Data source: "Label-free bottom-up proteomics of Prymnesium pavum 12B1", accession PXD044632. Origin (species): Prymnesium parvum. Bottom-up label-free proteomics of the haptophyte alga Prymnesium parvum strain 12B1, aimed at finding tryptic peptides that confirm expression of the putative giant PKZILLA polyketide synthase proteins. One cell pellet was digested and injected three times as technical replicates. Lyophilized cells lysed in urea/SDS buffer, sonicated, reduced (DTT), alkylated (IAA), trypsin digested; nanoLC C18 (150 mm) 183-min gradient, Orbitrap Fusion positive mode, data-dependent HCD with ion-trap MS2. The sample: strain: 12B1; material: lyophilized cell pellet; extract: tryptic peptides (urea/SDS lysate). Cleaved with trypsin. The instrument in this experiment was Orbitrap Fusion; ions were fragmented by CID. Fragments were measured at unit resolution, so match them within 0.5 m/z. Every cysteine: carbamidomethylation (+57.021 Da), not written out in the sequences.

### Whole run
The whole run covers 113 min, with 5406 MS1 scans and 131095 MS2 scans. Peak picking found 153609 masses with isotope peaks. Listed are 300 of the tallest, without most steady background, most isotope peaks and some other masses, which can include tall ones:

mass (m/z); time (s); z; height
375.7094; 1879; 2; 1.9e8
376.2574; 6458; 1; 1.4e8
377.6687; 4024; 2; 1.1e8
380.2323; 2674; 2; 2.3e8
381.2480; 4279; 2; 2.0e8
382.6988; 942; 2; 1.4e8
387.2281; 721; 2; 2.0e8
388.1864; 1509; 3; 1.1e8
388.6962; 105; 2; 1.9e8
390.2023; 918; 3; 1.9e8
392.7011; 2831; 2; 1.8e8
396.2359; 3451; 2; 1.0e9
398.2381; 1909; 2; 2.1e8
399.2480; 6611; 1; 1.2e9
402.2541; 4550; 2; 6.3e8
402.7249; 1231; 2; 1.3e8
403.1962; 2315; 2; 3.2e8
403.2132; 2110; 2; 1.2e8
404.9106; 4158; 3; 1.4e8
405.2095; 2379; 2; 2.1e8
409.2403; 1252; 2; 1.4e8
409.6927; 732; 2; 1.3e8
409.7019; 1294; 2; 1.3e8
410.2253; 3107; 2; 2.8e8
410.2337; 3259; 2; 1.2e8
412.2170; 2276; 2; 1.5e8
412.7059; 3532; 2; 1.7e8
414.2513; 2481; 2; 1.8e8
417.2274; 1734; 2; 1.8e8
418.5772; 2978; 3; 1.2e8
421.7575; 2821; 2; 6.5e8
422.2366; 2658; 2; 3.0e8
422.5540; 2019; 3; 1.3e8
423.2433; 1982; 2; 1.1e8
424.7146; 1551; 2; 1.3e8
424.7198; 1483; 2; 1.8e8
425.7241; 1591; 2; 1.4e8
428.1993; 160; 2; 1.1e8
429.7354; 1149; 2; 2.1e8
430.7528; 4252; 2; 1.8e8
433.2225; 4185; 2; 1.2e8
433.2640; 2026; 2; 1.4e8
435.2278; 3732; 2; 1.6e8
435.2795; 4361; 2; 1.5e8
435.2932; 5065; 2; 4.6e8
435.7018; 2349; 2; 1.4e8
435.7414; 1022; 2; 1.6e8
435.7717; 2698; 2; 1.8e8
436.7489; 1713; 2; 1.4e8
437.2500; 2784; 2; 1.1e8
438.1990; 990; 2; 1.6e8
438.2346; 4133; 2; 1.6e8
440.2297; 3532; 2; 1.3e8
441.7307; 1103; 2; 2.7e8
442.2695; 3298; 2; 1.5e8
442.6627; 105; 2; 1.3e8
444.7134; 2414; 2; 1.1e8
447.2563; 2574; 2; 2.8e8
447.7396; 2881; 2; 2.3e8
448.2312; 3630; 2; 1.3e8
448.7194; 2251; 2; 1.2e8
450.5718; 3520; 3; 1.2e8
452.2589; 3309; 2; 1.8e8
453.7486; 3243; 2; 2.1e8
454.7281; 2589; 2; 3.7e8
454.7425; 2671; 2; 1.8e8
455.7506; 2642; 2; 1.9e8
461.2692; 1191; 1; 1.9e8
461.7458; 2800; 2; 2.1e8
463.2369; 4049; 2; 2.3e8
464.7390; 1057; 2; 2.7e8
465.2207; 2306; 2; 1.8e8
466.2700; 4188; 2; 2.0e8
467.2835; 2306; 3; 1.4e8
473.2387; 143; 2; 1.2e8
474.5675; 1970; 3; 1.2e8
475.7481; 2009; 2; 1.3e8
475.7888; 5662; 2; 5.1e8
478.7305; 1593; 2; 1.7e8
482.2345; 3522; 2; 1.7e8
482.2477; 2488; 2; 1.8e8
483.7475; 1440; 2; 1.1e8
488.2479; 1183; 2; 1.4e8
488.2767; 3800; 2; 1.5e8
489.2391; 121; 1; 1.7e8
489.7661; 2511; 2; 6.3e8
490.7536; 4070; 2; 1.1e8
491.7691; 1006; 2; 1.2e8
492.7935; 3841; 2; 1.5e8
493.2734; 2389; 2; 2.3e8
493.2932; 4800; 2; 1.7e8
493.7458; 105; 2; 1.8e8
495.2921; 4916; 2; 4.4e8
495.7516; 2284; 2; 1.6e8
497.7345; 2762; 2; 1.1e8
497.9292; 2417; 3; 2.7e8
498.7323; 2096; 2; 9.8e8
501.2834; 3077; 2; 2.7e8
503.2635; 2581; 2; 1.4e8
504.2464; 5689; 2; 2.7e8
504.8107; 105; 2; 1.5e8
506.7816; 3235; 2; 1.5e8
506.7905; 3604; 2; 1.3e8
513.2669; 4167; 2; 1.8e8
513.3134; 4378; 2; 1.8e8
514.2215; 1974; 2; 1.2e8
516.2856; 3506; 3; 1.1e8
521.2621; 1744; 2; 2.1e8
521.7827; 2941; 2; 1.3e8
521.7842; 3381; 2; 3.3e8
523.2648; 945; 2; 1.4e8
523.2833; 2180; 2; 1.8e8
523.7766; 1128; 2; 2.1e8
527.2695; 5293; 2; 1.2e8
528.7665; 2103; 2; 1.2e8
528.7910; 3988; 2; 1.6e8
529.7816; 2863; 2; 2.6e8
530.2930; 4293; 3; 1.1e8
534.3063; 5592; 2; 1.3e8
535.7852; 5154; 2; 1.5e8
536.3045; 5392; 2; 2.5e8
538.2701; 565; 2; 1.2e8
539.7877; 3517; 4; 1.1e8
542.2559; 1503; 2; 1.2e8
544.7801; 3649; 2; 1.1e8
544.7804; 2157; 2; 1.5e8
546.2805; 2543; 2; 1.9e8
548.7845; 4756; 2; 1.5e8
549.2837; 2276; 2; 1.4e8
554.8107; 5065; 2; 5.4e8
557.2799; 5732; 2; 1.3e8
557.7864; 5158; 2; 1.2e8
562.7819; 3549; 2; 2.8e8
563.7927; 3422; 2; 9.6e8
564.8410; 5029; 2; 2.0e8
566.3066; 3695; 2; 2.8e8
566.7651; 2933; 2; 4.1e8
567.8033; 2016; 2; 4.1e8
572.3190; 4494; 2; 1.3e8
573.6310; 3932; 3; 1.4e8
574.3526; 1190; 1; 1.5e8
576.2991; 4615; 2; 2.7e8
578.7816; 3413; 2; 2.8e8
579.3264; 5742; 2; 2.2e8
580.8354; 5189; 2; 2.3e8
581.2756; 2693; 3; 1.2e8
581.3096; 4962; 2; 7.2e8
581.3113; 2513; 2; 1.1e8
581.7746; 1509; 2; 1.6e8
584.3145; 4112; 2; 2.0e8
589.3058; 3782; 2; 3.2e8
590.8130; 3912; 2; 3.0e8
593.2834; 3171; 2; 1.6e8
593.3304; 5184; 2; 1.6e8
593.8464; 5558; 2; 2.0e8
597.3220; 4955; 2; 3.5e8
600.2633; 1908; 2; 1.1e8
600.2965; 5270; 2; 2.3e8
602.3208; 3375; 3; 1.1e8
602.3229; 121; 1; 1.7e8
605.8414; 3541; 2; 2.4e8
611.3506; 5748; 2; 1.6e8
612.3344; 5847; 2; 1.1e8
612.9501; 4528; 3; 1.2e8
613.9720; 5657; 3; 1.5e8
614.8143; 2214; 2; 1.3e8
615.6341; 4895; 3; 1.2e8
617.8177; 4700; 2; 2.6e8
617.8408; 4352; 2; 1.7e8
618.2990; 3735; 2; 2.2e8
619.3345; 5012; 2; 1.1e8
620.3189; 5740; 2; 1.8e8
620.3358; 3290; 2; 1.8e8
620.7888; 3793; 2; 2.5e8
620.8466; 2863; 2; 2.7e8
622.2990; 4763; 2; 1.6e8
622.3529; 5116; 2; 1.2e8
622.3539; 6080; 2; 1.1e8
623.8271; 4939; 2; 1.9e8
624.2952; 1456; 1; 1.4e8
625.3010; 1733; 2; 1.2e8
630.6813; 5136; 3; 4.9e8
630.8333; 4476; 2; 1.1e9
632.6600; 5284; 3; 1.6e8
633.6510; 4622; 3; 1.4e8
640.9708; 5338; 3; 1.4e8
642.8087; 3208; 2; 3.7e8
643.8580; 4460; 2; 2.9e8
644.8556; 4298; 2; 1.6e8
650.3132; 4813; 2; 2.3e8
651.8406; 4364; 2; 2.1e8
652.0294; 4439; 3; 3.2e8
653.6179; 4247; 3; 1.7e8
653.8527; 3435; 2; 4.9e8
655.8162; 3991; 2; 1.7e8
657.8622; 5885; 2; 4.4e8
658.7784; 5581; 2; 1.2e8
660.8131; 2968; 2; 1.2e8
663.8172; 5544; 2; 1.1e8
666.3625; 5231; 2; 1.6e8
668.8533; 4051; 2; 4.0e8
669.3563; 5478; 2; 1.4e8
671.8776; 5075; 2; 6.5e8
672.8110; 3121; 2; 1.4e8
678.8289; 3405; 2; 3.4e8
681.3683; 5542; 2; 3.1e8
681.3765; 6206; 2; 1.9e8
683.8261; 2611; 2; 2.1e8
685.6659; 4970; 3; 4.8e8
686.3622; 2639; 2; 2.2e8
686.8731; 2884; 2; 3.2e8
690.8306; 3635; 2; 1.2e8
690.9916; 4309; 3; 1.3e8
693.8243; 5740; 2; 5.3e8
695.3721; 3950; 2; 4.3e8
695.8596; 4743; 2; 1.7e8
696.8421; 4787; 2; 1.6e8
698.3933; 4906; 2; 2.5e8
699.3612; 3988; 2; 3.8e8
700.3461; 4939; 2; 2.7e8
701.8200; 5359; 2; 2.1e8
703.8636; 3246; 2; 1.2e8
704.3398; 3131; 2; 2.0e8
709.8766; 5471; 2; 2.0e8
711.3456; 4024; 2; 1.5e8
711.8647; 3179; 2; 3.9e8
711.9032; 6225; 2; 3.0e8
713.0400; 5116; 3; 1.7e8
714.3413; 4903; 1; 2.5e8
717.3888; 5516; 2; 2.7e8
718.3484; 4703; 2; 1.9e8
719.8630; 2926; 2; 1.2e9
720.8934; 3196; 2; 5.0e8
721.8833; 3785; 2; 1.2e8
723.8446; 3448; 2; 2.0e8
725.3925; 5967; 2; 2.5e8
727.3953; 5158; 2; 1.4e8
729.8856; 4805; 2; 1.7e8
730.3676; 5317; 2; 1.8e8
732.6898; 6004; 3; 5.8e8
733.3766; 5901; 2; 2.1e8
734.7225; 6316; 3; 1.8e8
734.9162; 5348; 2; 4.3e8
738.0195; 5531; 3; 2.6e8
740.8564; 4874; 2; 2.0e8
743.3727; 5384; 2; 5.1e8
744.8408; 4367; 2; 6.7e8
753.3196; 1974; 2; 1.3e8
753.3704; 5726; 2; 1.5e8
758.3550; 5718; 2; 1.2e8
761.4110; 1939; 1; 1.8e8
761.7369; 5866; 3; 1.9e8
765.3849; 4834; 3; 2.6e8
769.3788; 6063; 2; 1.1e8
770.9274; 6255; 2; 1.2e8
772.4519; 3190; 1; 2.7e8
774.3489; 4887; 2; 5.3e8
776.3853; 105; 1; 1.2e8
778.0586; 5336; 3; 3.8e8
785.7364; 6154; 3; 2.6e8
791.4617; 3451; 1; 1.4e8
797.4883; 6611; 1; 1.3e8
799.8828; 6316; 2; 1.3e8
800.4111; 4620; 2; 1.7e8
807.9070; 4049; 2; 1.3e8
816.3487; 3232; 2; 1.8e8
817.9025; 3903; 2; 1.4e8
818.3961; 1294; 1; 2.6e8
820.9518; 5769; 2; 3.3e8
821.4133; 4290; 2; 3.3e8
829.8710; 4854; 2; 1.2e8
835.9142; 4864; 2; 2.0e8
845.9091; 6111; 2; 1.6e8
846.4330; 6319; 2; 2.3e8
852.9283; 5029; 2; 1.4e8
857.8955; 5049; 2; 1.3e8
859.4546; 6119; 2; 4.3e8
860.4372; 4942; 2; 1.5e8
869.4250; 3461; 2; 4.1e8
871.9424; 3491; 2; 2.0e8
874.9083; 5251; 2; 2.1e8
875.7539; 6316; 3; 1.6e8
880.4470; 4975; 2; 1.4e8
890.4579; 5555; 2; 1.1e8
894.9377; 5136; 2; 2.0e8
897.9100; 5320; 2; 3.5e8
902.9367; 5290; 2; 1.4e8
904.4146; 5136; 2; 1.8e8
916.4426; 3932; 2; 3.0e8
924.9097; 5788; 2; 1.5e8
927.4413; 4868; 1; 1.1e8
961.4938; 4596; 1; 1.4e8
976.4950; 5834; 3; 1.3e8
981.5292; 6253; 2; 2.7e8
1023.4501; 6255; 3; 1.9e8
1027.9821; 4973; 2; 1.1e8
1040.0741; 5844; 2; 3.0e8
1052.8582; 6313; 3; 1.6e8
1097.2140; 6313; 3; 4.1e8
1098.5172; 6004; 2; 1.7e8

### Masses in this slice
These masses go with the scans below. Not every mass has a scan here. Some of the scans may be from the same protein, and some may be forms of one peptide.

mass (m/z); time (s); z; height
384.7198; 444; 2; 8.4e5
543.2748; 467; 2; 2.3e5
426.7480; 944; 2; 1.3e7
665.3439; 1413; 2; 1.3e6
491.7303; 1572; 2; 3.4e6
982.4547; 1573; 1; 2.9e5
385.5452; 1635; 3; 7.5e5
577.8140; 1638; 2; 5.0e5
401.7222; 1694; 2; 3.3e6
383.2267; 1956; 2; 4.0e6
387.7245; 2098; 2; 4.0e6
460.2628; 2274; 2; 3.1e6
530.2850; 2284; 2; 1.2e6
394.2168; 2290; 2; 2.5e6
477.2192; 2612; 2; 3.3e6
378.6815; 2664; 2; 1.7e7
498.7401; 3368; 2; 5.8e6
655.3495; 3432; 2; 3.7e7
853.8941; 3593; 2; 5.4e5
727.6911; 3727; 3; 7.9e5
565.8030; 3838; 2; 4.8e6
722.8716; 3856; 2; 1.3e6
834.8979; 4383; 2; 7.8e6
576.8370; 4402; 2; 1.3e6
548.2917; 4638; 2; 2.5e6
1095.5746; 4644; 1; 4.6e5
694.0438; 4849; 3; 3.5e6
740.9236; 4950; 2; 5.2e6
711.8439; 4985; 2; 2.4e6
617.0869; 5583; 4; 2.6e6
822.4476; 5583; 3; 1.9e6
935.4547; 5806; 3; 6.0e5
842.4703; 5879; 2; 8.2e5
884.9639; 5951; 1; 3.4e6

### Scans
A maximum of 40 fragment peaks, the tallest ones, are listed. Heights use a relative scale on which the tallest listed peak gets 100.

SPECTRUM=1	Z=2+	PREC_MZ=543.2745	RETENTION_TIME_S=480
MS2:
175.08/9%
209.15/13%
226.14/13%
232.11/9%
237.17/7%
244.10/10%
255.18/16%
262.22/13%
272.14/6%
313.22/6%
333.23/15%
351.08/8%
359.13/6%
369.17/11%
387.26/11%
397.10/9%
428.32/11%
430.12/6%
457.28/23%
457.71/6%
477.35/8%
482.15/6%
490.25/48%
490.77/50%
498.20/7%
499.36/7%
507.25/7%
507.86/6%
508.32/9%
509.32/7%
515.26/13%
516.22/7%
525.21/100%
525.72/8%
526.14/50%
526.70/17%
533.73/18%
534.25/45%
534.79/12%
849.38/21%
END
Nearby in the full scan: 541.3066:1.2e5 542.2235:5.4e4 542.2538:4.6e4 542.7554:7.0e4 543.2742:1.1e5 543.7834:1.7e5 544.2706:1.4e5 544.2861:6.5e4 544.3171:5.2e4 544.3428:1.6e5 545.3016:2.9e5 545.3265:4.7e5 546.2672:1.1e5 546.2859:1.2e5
Candidates: unidentified

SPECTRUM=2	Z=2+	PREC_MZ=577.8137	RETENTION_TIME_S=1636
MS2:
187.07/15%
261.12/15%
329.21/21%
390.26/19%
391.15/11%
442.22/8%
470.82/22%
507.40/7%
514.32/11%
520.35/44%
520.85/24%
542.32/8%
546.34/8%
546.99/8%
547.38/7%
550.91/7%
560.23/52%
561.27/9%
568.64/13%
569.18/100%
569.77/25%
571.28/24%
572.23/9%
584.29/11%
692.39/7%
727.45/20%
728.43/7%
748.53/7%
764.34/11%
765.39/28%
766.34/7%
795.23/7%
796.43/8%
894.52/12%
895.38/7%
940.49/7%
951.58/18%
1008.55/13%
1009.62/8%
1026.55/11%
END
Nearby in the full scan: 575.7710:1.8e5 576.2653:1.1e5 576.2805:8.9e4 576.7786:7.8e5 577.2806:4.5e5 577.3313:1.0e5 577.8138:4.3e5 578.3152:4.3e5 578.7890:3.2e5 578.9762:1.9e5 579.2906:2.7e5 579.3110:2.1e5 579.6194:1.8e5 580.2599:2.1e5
Candidates:
1. DVNVRPNVGGK, almost certain
Source protein: FACT complex subunit (AB1Y20_009890, A0AB34K595)
Fragment matches: 261.12 (y3) | 571.28 (y6) | 727.45 (y7) | 940.49 (y9) | 470.82 (y9^2+) | 520.35 (y10^2+) | 329.21 (b3) | 584.29 (b5) | 894.52 (b8) | 951.58 (b9) | 1008.55 (b10) | 187.07 (a2 or y2-NH3) | 569.18 (precursor-H2O^2+) | 572.23 (y6 M+1) | 728.43 (y7 M+1) | 895.38 (b8 M+1) | 1009.62 (b10 M+1)

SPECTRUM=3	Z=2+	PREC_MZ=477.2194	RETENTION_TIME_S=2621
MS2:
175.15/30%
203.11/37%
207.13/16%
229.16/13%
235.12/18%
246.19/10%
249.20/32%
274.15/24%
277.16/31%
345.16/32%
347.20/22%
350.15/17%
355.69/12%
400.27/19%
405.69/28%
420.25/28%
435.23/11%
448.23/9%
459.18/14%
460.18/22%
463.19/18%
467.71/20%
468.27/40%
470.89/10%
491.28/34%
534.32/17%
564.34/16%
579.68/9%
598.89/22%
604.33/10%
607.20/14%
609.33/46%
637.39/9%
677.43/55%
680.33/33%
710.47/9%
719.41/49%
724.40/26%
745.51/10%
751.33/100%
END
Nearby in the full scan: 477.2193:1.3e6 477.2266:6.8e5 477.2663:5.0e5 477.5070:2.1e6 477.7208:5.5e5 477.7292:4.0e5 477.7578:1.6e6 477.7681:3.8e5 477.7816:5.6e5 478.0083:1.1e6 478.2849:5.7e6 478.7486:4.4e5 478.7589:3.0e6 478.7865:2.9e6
Candidates:
1. AMAAMMTAR, almost certain
Source protein: DJ-1/PfpI domain-containing protein (AB1Y20_009206, A0AB34K010)
Fragment matches: 246.19 (y2) | 347.20 (y3) | 609.33 (y5) | 680.33 (y6) | 751.33 (y7) | 203.11 (b2) | 274.15 (b3) | 345.16 (b4) | 607.20 (b6) | 229.16 (y2-NH3) | 448.23 (a5) | 175.15 (y1 or a2) | 468.27 (precursor-H2O^2+)

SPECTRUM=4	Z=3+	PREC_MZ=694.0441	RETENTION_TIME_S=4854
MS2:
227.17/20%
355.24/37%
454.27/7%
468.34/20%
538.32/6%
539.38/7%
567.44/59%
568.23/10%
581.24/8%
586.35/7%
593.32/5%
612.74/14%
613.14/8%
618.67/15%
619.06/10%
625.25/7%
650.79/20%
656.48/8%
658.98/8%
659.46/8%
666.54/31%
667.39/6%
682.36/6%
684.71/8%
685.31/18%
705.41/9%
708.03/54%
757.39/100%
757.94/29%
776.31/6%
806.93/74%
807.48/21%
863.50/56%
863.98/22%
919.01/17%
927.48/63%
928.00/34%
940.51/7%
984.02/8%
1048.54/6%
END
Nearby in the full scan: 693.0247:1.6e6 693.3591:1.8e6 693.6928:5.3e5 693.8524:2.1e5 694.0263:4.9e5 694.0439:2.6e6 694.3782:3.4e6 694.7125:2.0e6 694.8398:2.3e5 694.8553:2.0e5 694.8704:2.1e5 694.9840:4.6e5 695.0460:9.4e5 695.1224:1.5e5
Candidates:
1. ILQLVVNPEDEGKLNAEAK, highly likely
Source protein: Vacuolar import/degradation Vid27 C-terminal domain-containing protein (AB1Y20_023467, A0AB34JGH0)
Fragment matches: 650.79 (y12^2+) | 708.03 (y13^2+) | 757.39 (y14^2+) | 806.93 (y15^2+) | 863.50 (y16^2+) | 927.48 (y17^2+) | 618.67 (y17^3+) | 984.02 (y18^2+) | 656.48 (y18^3+) | 227.17 (b2) | 355.24 (b3) | 468.34 (b4) | 567.44 (b5) | 666.54 (b6) | 593.32 (y11-H2O^2+) | 539.38 (a5) | 667.39 (b6 M+1)

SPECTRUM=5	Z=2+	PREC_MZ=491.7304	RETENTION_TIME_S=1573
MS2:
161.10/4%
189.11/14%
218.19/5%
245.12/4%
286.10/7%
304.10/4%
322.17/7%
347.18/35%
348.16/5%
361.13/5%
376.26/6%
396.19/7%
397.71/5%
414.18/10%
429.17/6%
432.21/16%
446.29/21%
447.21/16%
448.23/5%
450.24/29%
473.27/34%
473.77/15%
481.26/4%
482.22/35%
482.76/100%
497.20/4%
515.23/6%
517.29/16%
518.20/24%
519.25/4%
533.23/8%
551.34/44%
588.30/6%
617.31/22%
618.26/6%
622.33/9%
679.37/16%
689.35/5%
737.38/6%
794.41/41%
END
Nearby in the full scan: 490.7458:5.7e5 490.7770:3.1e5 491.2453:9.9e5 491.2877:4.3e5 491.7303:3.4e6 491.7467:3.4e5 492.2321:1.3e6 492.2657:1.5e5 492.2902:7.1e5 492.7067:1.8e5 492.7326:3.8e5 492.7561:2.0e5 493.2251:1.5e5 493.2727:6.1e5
Candidates:
1. STDGATGAFR, almost certain
Source protein: isoleucine--tRNA ligase (AB1Y20_019694, A0AB34JWM9)
Fragment matches: 322.17 (y2) | 450.24 (y4) | 551.34 (y5) | 622.33 (y6) | 679.37 (y7) | 794.41 (y8) | 397.71 (y8^2+) | 189.11 (b2) | 304.10 (b3) | 361.13 (b4) | 432.21 (b5) | 533.23 (b6) | 376.26 (y3-NH3) | 286.10 (b3-H2O) | 414.18 (b5-H2O) | 515.23 (b6-H2O) | 161.10 (a2) | 482.76 (precursor-H2O^2+)

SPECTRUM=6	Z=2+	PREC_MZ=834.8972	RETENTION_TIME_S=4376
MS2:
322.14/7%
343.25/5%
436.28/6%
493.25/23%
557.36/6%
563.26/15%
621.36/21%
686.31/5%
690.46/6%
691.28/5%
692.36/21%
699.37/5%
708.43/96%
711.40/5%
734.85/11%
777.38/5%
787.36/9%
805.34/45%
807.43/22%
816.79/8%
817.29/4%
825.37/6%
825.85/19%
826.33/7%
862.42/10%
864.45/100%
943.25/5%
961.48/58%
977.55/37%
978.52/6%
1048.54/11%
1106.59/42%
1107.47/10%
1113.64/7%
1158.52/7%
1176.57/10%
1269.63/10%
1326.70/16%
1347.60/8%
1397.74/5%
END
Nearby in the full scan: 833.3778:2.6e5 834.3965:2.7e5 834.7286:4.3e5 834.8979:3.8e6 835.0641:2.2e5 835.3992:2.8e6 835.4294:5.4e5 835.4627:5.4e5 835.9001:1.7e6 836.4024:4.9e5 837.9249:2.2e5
Candidates: no peptide assigned

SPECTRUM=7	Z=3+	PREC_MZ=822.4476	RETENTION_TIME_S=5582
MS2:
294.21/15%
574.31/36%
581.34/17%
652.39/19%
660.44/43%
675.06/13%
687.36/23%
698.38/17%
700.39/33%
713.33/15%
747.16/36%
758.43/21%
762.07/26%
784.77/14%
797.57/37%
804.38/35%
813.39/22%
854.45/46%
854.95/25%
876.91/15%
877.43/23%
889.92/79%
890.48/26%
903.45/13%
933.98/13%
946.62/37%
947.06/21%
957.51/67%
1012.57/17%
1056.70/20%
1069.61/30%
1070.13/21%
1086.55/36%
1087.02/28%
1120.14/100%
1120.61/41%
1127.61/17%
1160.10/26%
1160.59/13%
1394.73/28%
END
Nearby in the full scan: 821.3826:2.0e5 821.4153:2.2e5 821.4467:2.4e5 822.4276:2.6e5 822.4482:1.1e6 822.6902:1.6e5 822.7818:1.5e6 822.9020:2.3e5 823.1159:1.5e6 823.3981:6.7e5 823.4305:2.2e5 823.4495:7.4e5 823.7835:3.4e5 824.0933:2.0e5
Candidates:
1. LITDMLAANKPVAAVCHGPIVFK, almost certain
Source protein: DJ-1/PfpI domain-containing protein (AB1Y20_009206, A0AB34K010)
Fragment matches: 294.21 (y2) | 660.44 (y6) | 797.57 (y7) | 957.51 (y8) | 1056.70 (y9) | 1127.61 (y10) | 1394.73 (y13) | 698.38 (y13^2+) | 762.07 (y14^2+) | 854.45 (y16^2+) | 889.92 (y17^2+) | 946.62 (y18^2+) | 675.06 (y19^3+) | 1069.61 (y20^2+) | 1120.14 (y21^2+) | 747.16 (y21^3+) | 784.77 (y22^3+) | 574.31 (b5) | 687.36 (b6) | 758.43 (b7) | 903.45 (b17^2+) | 1086.55 (b21^2+) | 1160.10 (b22^2+)

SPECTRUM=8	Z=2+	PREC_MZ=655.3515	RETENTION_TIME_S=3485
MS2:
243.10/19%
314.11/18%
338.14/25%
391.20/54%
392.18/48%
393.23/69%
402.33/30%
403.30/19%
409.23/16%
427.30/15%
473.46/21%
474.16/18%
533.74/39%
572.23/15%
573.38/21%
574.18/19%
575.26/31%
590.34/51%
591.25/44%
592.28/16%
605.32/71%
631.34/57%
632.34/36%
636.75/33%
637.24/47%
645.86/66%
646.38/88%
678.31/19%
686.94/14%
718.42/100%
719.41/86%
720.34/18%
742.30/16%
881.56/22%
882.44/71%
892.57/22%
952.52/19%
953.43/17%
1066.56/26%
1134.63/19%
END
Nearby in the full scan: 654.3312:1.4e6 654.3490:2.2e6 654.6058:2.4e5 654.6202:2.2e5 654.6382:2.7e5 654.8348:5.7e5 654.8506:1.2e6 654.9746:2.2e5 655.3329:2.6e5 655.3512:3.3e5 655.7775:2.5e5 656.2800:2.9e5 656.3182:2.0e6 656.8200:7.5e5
Candidates:
1. EIIAYSGTAQVR selected as M+2, almost certain
Source protein: Vacuolar import/degradation Vid27 C-terminal domain-containing protein (AB1Y20_023467, A0AB34JGH0)
Fragment matches: 402.33 (y3) | 473.46 (y4) | 631.34 (y6) | 718.42 (y7) | 881.56 (y8) | 952.52 (y9) | 243.10 (b2) | 427.30 (b4) | 590.34 (b5) | 338.14 (b3-H2O) | 409.23 (b4-H2O) | 572.23 (b5-H2O) | 573.38 (b5-NH3)

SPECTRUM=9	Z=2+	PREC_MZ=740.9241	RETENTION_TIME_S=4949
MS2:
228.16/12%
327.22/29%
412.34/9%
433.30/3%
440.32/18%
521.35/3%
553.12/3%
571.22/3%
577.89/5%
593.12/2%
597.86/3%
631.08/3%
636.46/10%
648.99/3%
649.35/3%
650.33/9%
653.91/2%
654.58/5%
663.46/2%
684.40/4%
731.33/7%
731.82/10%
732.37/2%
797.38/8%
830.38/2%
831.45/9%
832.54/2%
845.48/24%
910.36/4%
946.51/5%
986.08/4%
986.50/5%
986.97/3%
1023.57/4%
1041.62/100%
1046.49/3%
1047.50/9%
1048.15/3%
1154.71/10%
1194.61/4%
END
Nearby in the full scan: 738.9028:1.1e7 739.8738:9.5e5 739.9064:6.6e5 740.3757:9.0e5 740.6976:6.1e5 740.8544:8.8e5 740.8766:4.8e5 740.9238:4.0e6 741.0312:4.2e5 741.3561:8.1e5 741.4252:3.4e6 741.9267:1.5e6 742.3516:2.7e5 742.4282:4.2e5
Candidates:
1. INVLPVPAQSLSSR, highly likely
Source protein: isoleucine--tRNA ligase (AB1Y20_019694, A0AB34JWM9)
Fragment matches: 845.48 (y8) | 1041.62 (y10) | 521.35 (y10^2+) | 1154.71 (y11) | 577.89 (y11^2+) | 684.40 (y13^2+) | 228.16 (b2) | 327.22 (b3) | 440.32 (b4) | 636.46 (b6) | 731.33 (y7-NH3) | 1023.57 (y10-H2O) | 412.34 (a4) | 731.82 (precursor-H2O^2+)

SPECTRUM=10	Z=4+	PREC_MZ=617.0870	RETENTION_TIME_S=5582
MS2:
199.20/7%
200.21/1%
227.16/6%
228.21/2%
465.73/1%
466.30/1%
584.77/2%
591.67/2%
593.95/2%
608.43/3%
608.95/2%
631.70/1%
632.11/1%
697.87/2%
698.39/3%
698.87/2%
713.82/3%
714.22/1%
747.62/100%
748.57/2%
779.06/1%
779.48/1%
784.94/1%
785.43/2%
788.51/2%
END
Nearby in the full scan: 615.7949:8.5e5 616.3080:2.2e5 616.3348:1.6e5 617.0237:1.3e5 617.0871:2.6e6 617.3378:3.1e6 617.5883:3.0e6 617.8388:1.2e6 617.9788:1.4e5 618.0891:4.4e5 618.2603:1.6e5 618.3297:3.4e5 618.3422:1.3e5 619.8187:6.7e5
Candidates:
1. LITDMLAANKPVAAVCHGPIVFK, highly likely
Source protein: DJ-1/PfpI domain-containing protein (AB1Y20_009206, A0AB34K010)
Fragment matches: 697.87 (y13^2+) | 227.16 (b2) | 199.20 (a2)

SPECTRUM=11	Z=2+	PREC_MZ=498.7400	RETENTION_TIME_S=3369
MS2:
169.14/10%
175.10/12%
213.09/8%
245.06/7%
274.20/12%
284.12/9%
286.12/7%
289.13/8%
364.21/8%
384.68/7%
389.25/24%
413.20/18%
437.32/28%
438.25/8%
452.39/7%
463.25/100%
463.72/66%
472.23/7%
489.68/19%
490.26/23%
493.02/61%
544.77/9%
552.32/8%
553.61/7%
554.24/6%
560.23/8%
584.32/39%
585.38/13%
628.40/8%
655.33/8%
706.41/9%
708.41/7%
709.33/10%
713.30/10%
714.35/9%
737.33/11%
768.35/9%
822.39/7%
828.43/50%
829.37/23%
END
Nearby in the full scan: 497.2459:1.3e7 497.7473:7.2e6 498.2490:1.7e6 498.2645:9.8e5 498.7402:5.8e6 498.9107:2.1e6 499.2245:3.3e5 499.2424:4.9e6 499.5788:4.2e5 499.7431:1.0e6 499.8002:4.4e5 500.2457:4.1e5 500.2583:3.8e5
Candidates:
1. APDEFYVR, almost certain
Source protein: Mago nashi (AB1Y20_011904, A0AB34IJQ3)
Fragment matches: 175.10 (y1) | 274.20 (y2) | 437.32 (y3) | 584.32 (y4) | 713.30 (y5) | 828.43 (y6) | 463.25 (y7^2+) | 169.14 (b2) | 284.12 (b3) | 413.20 (b4) | 560.23 (b5) | 822.39 (b7) | 489.68 (precursor-H2O^2+) | 438.25 (y3 M+1) | 585.38 (y4 M+1) | 829.37 (y6 M+1)

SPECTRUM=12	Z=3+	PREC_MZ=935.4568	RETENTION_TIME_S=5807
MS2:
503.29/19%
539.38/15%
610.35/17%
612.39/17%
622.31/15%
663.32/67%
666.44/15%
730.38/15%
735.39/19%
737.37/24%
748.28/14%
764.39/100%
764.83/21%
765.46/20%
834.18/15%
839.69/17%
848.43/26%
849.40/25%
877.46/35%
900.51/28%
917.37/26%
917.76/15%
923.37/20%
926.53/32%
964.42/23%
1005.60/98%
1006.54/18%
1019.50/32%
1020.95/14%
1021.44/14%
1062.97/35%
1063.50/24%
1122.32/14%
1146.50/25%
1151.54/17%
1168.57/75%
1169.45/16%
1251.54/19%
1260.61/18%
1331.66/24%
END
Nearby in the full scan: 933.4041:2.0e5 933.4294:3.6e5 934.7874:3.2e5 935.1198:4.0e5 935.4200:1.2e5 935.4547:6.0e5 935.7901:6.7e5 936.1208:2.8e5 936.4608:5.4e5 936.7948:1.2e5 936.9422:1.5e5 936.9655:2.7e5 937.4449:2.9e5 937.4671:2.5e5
Candidates:
1. FNLKPTAASNSDNLYYGAITCSLGAR, highly likely
Source protein: FACT complex subunit (AB1Y20_009890, A0AB34K595)
Fragment matches: 663.32 (y6) | 764.39 (y7) | 877.46 (y8) | 1005.60 (y10) | 1168.57 (y11) | 1331.66 (y12) | 666.44 (y12^2+) | 737.37 (b14^2+) | 900.51 (b16^2+) | 964.42 (b18^2+) | 1021.44 (b19^2+) | 1251.54 (b23^2+) | 503.29 (y5 or b4) | 1062.97 (b20-NH3^2+ or b20-H2O^2+) | 1006.54 (y10 M+1) | 1169.45 (y11 M+1)

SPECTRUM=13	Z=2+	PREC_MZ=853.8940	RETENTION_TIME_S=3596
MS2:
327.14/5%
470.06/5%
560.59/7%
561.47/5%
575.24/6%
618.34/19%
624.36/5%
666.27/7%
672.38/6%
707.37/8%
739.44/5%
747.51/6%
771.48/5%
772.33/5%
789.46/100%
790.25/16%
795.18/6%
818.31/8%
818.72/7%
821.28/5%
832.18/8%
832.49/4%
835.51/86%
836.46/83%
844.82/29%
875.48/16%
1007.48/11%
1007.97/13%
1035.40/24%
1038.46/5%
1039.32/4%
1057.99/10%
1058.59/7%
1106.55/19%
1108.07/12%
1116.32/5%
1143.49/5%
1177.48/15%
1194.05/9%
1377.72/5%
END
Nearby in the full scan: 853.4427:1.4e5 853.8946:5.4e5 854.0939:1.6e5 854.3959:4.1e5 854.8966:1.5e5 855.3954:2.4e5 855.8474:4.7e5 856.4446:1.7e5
Candidates:
1. LSEEAAACGAEGSDLVK, almost certain
Source protein: Uncharacterized protein (AB1Y20_003476, A0AB34JEL9)
Fragment matches: 618.34 (y6) | 747.51 (y7) | 818.31 (y8) | 875.48 (y9) | 1035.40 (y10) | 1106.55 (y11) | 1177.48 (y12) | 1377.72 (y14) | 672.38 (b7) | 832.18 (b8) | 844.82 (precursor-H2O^2+)

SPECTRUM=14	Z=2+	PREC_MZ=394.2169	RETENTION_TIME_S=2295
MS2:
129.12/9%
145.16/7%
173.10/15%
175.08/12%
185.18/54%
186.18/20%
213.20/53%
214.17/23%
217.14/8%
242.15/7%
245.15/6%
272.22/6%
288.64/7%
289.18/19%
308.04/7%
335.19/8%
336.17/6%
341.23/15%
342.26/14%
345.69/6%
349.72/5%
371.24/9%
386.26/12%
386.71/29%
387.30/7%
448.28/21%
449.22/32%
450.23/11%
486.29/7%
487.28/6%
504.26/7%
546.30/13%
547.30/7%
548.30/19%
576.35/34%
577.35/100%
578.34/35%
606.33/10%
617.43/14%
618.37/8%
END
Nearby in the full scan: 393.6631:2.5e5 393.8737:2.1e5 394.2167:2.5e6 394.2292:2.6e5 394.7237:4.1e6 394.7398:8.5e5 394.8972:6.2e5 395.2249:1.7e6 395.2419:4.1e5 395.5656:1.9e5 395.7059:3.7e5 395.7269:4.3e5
Candidates: no peptide assigned

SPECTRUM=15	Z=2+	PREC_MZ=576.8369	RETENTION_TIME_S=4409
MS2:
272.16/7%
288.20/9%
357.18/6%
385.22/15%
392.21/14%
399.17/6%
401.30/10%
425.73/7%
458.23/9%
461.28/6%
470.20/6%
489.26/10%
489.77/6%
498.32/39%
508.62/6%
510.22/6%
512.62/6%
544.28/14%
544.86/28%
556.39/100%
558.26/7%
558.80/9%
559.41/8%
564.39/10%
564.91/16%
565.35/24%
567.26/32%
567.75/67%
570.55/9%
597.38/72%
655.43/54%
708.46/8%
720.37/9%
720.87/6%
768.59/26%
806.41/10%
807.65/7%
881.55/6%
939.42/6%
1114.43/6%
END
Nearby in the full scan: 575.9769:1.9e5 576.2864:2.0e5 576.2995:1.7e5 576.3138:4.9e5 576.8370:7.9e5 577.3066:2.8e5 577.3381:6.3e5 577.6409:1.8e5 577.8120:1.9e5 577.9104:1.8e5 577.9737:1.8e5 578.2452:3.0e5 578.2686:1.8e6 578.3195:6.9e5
Candidates:
1. AEALLVPINGR, almost certain
Source protein: FACT complex subunit (AB1Y20_009890, A0AB34K595)
Fragment matches: 556.39 (y5) | 655.43 (y6) | 768.59 (y7) | 881.55 (y8) | 272.16 (b3) | 385.22 (b4) | 498.32 (b5) | 597.38 (b6) | 357.18 (a4) | 567.75 (precursor-H2O^2+)

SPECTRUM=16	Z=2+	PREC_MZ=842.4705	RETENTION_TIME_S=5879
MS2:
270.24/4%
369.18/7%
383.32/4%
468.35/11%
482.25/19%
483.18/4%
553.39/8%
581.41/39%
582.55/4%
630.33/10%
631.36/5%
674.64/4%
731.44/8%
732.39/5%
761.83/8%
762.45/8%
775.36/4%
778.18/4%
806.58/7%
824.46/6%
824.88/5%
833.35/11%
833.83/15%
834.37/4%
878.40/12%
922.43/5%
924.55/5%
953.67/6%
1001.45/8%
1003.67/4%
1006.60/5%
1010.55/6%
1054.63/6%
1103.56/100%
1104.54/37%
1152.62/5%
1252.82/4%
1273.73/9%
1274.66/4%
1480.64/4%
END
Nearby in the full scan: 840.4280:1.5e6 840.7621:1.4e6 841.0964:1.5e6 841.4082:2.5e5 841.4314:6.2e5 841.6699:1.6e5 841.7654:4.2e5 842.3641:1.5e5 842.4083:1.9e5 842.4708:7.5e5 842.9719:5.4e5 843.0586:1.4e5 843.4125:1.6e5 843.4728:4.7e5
Candidates: unidentified

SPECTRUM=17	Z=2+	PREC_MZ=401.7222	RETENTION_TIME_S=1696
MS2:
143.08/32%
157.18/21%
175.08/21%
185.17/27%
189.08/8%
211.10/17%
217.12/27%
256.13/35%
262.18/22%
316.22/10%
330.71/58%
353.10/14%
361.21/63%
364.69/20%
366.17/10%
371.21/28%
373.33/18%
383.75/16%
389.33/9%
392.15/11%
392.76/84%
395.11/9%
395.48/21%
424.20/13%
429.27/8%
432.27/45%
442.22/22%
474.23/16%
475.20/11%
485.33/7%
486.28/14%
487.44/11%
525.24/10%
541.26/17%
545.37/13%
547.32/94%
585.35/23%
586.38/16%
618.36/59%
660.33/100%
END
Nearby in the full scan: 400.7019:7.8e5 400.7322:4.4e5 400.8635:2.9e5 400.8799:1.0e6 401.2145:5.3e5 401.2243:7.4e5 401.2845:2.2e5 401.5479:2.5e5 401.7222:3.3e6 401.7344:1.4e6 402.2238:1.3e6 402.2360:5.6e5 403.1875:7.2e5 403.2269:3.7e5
Candidates:
1. AALDAVSR, almost certain
Source protein: isoleucine--tRNA ligase (AB1Y20_019694, A0AB34JWM9)
Fragment matches: 175.08 (y1) | 262.18 (y2) | 361.21 (y3) | 432.27 (y4) | 547.32 (y5) | 660.33 (y6) | 330.71 (y6^2+) | 366.17 (y7^2+) | 143.08 (b2) | 256.13 (b3) | 371.21 (b4) | 442.22 (b5) | 541.26 (b6) | 157.18 (y1-H2O) | 353.10 (b4-H2O) | 424.20 (b5-H2O) | 392.76 (precursor-H2O^2+)

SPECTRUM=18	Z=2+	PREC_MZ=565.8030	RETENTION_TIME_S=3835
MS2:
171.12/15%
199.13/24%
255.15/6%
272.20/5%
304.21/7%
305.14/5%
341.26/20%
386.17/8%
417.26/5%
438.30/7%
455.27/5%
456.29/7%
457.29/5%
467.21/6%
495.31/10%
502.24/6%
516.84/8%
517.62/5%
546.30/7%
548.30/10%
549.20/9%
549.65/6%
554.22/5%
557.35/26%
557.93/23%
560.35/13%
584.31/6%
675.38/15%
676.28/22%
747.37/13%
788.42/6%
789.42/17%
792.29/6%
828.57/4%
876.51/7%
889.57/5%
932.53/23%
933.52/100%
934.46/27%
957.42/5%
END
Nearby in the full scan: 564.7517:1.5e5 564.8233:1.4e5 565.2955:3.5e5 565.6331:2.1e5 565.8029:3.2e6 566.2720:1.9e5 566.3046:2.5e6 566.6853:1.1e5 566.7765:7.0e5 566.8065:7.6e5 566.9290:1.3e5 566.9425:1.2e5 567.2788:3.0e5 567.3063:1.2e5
Candidates:
1. VVGSIEELER, almost certain
Source protein: isoleucine--tRNA ligase (AB1Y20_019694, A0AB34JWM9)
Fragment matches: 304.21 (y2) | 417.26 (y3) | 546.30 (y4) | 675.38 (y5) | 788.42 (y6) | 932.53 (y8) | 199.13 (b2) | 456.29 (b5) | 171.12 (a2)

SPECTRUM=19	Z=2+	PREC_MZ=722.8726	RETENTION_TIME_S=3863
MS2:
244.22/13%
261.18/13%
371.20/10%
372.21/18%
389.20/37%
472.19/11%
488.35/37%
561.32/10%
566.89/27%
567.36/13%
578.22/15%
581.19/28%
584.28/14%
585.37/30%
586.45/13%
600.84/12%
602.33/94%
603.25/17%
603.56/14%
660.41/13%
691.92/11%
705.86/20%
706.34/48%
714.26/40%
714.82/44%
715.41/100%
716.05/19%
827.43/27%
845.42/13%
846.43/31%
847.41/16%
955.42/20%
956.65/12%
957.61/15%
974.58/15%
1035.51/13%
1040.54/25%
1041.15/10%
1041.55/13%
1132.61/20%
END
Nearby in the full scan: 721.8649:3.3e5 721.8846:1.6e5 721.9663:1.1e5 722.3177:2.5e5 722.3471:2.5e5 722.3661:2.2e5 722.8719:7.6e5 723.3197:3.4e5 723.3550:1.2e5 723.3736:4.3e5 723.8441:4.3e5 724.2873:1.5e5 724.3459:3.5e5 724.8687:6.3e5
Candidates: no confident match

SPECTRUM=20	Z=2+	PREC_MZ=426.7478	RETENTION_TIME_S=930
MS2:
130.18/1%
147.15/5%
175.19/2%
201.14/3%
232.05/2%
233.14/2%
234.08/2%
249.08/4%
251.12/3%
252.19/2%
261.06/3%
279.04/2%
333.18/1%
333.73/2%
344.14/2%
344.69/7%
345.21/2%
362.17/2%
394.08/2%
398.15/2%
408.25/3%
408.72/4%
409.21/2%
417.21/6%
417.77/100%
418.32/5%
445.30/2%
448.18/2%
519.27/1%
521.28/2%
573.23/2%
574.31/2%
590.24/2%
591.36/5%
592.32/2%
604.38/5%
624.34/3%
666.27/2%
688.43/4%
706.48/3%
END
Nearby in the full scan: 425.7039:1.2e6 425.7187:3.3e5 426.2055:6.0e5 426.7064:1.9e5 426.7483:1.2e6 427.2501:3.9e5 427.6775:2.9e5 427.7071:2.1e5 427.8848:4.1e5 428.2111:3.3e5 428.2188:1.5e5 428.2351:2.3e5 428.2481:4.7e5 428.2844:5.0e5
Candidates: unknown

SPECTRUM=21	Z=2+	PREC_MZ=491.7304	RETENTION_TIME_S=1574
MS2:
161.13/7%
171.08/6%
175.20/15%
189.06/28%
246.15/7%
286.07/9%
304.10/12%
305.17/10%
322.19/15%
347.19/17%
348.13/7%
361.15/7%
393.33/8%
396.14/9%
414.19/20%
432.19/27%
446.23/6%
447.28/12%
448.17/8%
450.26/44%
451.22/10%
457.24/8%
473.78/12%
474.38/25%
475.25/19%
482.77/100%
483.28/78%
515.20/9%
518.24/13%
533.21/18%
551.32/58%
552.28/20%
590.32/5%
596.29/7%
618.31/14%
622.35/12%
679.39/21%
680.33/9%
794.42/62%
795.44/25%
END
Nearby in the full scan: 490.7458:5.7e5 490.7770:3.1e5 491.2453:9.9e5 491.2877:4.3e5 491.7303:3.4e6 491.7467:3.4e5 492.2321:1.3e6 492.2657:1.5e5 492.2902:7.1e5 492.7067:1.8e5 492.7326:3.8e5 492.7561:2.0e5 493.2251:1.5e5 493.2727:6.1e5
Same precursor as scan 5 and at about the same time. The peaks in common include scan 5's b5, b6, y2, y4, y5, y6, y7 and y8.
Candidates:
1. STDGATGAFR, almost certain
Source protein: isoleucine--tRNA ligase (AB1Y20_019694, A0AB34JWM9)
Fragment matches: 175.20 (y1) | 322.19 (y2) | 393.33 (y3) | 450.26 (y4) | 551.32 (y5) | 622.35 (y6) | 679.39 (y7) | 794.42 (y8) | 189.06 (b2) | 304.10 (b3) | 361.15 (b4) | 432.19 (b5) | 533.21 (b6) | 590.32 (b7) | 171.08 (b2-H2O) | 286.07 (b3-H2O) | 414.19 (b5-H2O) | 515.20 (b6-H2O) | 161.13 (a2) | 482.77 (precursor-H2O^2+) | 451.22 (y4 M+1) | 552.28 (y5 M+1) | 680.33 (y7 M+1) | 795.44 (y8 M+1)

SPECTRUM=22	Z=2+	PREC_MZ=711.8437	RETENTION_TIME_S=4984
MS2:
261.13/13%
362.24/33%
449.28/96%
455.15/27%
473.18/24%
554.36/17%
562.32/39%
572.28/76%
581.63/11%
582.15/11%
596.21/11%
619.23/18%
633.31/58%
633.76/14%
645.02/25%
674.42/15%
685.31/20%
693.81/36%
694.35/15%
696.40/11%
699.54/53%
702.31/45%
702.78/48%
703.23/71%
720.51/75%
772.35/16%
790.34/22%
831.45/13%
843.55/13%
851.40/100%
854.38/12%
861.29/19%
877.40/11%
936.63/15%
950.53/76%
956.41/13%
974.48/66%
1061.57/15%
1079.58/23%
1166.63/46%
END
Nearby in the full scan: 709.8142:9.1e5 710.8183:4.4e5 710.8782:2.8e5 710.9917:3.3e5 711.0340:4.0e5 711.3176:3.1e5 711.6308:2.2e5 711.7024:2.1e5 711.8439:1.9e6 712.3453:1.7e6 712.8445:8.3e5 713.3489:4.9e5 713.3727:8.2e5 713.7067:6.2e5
Candidates:
1. GGAASEVMSALSTGGK, almost certain
Source protein: Vacuolar import/degradation Vid27 C-terminal domain-containing protein (AB1Y20_023467, A0AB34JGH0)
Fragment matches: 261.13 (y3) | 362.24 (y4) | 449.28 (y5) | 562.32 (y6) | 633.31 (y7) | 720.51 (y8) | 851.40 (y9) | 950.53 (y10) | 1079.58 (y11) | 1166.63 (y12) | 619.23 (y13^2+) | 473.18 (b6) | 572.28 (b7) | 790.34 (b9) | 861.29 (b10) | 974.48 (b11) | 674.42 (y15-H2O^2+) | 455.15 (b6-H2O) | 554.36 (b7-H2O) | 685.31 (b8-H2O) | 772.35 (b9-H2O) | 956.41 (b11-H2O) | 1061.57 (b12 or y11-H2O) | 702.78 (precursor-H2O^2+)

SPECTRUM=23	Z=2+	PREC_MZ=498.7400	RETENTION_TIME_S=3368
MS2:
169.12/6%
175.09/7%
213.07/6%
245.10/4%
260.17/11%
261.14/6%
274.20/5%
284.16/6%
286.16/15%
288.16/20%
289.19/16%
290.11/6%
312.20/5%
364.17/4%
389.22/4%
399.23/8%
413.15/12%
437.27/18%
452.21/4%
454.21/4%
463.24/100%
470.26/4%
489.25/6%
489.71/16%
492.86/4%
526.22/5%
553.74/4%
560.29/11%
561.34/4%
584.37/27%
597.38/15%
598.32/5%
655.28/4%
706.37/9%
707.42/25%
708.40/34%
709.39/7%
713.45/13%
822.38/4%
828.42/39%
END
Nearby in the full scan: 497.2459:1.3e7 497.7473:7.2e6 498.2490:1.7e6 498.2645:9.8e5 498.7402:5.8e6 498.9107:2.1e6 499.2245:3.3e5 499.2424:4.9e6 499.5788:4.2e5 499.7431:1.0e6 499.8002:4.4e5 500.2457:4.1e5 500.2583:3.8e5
The same precursor as scan 11 and at about the same time. Shared peaks include that scan's b7, y1, y2, y3, y4, y5, y6 and y7^2+.
Candidates:
1. APDEFYVR, almost certain
Source protein: Mago nashi (AB1Y20_011904, A0AB34IJQ3)
Fragment matches: 175.09 (y1) | 274.20 (y2) | 437.27 (y3) | 584.37 (y4) | 713.45 (y5) | 828.42 (y6) | 463.24 (y7^2+) | 169.12 (b2) | 284.16 (b3) | 413.15 (b4) | 560.29 (b5) | 822.38 (b7) | 489.71 (precursor-H2O^2+) | 561.34 (b5 M+1)

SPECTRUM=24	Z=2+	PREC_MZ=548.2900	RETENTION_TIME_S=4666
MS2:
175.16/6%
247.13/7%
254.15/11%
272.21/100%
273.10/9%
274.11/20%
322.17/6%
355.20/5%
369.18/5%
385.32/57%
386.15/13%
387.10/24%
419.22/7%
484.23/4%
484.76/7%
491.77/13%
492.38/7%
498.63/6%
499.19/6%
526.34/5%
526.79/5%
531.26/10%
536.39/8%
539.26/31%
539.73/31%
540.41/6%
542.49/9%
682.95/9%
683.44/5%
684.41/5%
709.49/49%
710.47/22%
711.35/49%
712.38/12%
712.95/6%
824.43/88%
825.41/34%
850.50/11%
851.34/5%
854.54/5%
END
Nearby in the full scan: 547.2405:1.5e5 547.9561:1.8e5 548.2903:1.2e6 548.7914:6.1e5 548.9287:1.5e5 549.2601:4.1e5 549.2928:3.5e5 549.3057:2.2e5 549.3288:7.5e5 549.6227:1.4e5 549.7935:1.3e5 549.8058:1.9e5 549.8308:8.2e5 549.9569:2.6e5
Candidates:
1. (ac)-ASADPNLLPR, almost certain
Source protein: E2 ubiquitin-conjugating enzyme (AB1Y20_016689, A0AB34IE44)
Fragment matches: 175.16 (y1) | 272.21 (y2) | 385.32 (y3) | 709.49 (y6) | 355.20 (y6^2+) | 491.77 (y9^2+) | 387.10 (b4) | 484.23 (b5) | 711.35 (b7) | 369.18 (b4-H2O) | 683.44 (a7) | 254.15 (b3-H2O or y2-H2O) | 824.43 (y7 or b8) | 539.26 (precursor-H2O^2+) | 386.15 (y3 M+1) | 710.47 (y6 M+1) | 712.38 (b7 M+1)

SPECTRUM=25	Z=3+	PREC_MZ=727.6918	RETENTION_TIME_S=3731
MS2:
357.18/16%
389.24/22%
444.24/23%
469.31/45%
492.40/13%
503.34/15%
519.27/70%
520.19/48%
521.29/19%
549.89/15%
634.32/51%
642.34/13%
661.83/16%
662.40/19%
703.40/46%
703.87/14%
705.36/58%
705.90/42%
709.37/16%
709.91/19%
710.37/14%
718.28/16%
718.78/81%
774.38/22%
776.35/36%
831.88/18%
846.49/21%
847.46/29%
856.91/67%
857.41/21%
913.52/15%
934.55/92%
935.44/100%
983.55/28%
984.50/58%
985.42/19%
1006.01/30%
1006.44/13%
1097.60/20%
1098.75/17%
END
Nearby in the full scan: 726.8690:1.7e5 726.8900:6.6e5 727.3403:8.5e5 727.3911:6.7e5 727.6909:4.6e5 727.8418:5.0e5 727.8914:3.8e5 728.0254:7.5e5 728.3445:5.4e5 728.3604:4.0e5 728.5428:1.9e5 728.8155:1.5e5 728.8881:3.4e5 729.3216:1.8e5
Candidates:
1. AVGGALPARPSADEIAADPSCR, highly likely
Source protein: Uncharacterized protein (AB1Y20_003476, A0AB34JEL9)
Fragment matches: 519.27 (y4) | 634.32 (y5) | 705.36 (y6) | 776.35 (y7) | 856.91 (y16^2+) | 913.52 (y17^2+) | 1006.01 (y20^2+) | 469.31 (b6) | 703.40 (b15^2+) | 774.38 (b17^2+) | 831.88 (b18^2+)

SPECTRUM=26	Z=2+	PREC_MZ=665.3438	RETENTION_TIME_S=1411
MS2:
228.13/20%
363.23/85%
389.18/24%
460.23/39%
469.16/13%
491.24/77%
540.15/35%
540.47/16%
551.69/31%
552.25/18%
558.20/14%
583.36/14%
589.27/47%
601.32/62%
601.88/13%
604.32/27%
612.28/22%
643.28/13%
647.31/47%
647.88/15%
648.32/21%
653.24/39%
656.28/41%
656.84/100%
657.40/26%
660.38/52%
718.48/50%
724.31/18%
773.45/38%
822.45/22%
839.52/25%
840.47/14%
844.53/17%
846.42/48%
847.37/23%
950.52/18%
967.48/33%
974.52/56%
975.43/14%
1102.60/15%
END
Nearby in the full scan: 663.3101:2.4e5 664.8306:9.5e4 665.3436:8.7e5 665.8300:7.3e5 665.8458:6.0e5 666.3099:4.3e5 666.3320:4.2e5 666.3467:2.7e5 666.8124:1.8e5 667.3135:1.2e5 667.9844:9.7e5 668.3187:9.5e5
Candidates:
1. GAVQQQNLQSTR, almost certain
Source protein: Dynein heavy chain tail domain-containing protein (AB1Y20_007881, A0AB34IV71)
Fragment matches: 363.23 (y3) | 491.24 (y4) | 604.32 (y5) | 718.48 (y6) | 846.42 (y7) | 974.52 (y8) | 1102.60 (y9) | 551.69 (y9^2+) | 601.32 (y10^2+) | 228.13 (b3) | 612.28 (b6) | 839.52 (b8) | 967.48 (b9) | 822.45 (b8-NH3) | 950.52 (b9-NH3) | 656.28 (precursor-H2O^2+) | 840.47 (b8 M+1) | 847.37 (y7 M+1) | 975.43 (y8 M+1)

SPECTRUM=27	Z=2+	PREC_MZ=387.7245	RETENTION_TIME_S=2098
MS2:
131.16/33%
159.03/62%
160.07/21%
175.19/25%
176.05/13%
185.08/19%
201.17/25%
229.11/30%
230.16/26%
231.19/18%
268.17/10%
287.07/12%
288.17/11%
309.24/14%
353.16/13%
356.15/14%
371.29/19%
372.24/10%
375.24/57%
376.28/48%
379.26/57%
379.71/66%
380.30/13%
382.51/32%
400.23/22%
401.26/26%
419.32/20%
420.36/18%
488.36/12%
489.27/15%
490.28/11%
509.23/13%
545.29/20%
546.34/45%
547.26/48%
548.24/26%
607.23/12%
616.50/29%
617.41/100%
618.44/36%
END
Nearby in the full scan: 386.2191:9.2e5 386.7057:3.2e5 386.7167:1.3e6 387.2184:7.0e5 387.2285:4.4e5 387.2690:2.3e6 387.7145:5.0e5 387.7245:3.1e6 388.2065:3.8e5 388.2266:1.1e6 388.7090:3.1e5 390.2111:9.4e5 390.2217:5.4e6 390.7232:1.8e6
Candidates:
1. SAAGISLR, almost certain
Source protein: ER lumen protein-retaining receptor (AB1Y20_001144, A0AB34KCH6)
Fragment matches: 175.19 (y1) | 375.24 (y3) | 488.36 (y4) | 545.29 (y5) | 616.50 (y6) | 159.03 (b2) | 287.07 (b4) | 400.23 (b5) | 131.16 (a2)

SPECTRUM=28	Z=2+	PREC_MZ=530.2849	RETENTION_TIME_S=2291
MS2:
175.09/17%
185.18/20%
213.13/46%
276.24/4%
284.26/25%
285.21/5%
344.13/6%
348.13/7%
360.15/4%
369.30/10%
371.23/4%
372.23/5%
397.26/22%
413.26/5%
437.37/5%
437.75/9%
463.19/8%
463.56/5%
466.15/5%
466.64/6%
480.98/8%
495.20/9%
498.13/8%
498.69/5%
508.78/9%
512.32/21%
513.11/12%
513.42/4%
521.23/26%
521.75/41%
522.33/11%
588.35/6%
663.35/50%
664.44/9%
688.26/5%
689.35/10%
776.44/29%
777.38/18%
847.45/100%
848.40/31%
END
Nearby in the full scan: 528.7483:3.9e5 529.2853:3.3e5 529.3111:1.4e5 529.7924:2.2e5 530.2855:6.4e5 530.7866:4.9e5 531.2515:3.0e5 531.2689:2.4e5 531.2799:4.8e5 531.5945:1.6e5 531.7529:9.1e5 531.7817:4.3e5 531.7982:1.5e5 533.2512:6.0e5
Candidates:
1. VLAIEADNSK, almost certain
Source protein: Activator of Hsp90 ATPase AHSA1-like N-terminal domain-containing protein (AB1Y20_018611, A0AB34JRX4)
Fragment matches: 348.13 (y3) | 463.19 (y4) | 663.35 (y6) | 776.44 (y7) | 847.45 (y8) | 480.98 (y9^2+) | 213.13 (b2) | 284.26 (b3) | 397.26 (b4) | 185.18 (a2) | 369.30 (a4) | 521.75 (precursor-H2O^2+) | 664.44 (y6 M+1) | 777.38 (y7 M+1) | 848.40 (y8 M+1)

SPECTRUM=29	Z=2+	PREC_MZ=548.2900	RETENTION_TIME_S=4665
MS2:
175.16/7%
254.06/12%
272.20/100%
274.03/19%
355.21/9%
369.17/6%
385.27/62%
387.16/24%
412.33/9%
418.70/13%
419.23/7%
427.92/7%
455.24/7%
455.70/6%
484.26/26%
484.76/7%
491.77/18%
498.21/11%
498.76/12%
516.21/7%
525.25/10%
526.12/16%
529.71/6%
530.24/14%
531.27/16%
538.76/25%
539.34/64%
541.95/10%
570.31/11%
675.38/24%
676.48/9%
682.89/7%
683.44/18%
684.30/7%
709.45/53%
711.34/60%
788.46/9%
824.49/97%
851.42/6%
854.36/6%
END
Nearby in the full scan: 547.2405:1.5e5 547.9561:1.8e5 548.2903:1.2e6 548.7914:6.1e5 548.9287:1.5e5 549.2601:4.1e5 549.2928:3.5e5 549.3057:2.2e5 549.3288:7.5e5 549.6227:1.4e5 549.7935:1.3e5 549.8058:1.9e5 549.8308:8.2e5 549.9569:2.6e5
The same precursor as scan 24 and at about the same time. The peaks in common include that scan's b4, b5, b7, y1, y3, y6, y6^2+ and y9^2+.
Candidates:
1. (ac)-ASADPNLLPR, almost certain
Source protein: E2 ubiquitin-conjugating enzyme (AB1Y20_016689, A0AB34IE44)
Fragment matches: 175.16 (y1) | 385.27 (y3) | 709.45 (y6) | 355.21 (y6^2+) | 824.49 (y7) | 491.77 (y9^2+) | 387.16 (b4) | 484.26 (b5) | 711.34 (b7) | 254.06 (b3-H2O) | 369.17 (b4-H2O) | 570.31 (a6) | 272.20 (y2 or b3) | 539.34 (precursor-H2O^2+)

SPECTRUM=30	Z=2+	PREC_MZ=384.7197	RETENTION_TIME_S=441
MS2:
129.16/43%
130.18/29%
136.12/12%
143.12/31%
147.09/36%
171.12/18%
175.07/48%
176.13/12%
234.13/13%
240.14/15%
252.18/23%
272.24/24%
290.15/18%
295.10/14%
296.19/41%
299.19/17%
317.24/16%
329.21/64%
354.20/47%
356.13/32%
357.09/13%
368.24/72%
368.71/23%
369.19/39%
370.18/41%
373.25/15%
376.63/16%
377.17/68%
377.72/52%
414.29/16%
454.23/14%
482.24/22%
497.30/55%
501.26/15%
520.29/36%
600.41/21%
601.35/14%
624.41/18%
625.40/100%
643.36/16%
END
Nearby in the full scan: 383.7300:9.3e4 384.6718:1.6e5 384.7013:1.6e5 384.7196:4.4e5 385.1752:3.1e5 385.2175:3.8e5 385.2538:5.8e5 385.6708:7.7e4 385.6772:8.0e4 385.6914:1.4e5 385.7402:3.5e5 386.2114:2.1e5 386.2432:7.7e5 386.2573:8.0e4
Candidates: unassigned

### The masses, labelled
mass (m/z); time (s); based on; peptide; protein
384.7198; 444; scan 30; unassigned; -
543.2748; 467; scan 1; unassigned; -
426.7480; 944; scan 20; unassigned; -
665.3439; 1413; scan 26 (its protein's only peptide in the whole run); GAVQQQNLQSTR; Dynein heavy chain tail domain-containing protein (A0AB34IV71) (rests on one peptide)
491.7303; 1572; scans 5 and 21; STDGATGAFR; isoleucine--tRNA ligase (A0AB34JWM9)
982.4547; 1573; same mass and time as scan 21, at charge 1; STDGATGAFR; isoleucine--tRNA ligase (A0AB34JWM9)
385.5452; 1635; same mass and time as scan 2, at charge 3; DVNVRPNVGGK; FACT complex subunit (A0AB34K595)
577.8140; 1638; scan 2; DVNVRPNVGGK; FACT complex subunit (A0AB34K595)
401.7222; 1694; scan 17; AALDAVSR; isoleucine--tRNA ligase (A0AB34JWM9)
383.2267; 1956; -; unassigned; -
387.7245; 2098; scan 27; SAAGISLR; ER lumen protein-retaining receptor (A0AB34KCH6)
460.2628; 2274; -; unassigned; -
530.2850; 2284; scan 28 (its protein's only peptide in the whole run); VLAIEADNSK; Activator of Hsp90 ATPase AHSA1-like N-terminal domain-containing protein (A0AB34JRX4) (rests on one peptide)
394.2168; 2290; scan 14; unassigned; -
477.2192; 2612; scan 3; AMAAMMTAR; DJ-1/PfpI domain-containing protein (A0AB34K010)
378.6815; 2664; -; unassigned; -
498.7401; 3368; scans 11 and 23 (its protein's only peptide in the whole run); APDEFYVR; Mago nashi (A0AB34IJQ3) (rests on one peptide)
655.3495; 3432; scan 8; EIIAYSGTAQVR selected as M+2; Vacuolar import/degradation Vid27 C-terminal domain-containing protein (A0AB34JGH0)
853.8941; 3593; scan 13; LSEEAAACGAEGSDLVK; Uncharacterized protein (A0AB34JEL9)
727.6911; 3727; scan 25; AVGGALPARPSADEIAADPSCR; Uncharacterized protein (A0AB34JEL9)
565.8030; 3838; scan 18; VVGSIEELER; isoleucine--tRNA ligase (A0AB34JWM9)
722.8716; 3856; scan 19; unassigned; -
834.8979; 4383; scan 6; unassigned; -
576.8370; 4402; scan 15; AEALLVPINGR; FACT complex subunit (A0AB34K595)
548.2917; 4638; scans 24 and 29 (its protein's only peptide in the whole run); (ac)-ASADPNLLPR; E2 ubiquitin-conjugating enzyme (A0AB34IE44) (rests on one peptide)
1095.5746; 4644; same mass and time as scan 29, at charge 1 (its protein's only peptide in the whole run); (ac)-ASADPNLLPR; E2 ubiquitin-conjugating enzyme (A0AB34IE44) (rests on one peptide)
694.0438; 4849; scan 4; ILQLVVNPEDEGKLNAEAK; Vacuolar import/degradation Vid27 C-terminal domain-containing protein (A0AB34JGH0)
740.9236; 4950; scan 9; INVLPVPAQSLSSR; isoleucine--tRNA ligase (A0AB34JWM9)
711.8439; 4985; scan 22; GGAASEVMSALSTGGK; Vacuolar import/degradation Vid27 C-terminal domain-containing protein (A0AB34JGH0)
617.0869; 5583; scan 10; LITDMLAANKPVAAVCHGPIVFK; DJ-1/PfpI domain-containing protein (A0AB34K010)
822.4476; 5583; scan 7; LITDMLAANKPVAAVCHGPIVFK; DJ-1/PfpI domain-containing protein (A0AB34K010)
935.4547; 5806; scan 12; FNLKPTAASNSDNLYYGAITCSLGAR; FACT complex subunit (A0AB34K595)
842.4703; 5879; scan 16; unassigned; -
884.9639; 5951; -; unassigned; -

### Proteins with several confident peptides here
- Scans 2, 12 and 15: 3 peptides of FACT complex subunit (AB1Y20_009890, A0AB34K595). These scans cover residues 253-278, 534-544 and 654-664 of its 1071 residues.
- Scans 3, 7 and 10: 2 peptides of DJ-1/PfpI domain-containing protein (AB1Y20_009206, A0AB34K010). These scans cover residues 203-225 and 469-477 of its 749 residues.
- Scans 4, 8 and 22: 3 peptides of Vacuolar import/degradation Vid27 C-terminal domain-containing protein (AB1Y20_023467, A0AB34JGH0). These scans cover residues 19-34, 258-276 and 308-319 of its 378 residues.
- Scans 5, 9, 17, 18 and 21: 4 peptides of isoleucine--tRNA ligase (AB1Y20_019694, A0AB34JWM9). These scans cover residues 313-322, 497-506, 868-875 and 1044-1057 of its 1167 residues.
- Scans 13 and 25: 2 peptides of Uncharacterized protein (AB1Y20_003476, A0AB34JEL9). These scans cover residues 82-103 and 180-196 of its 553 residues.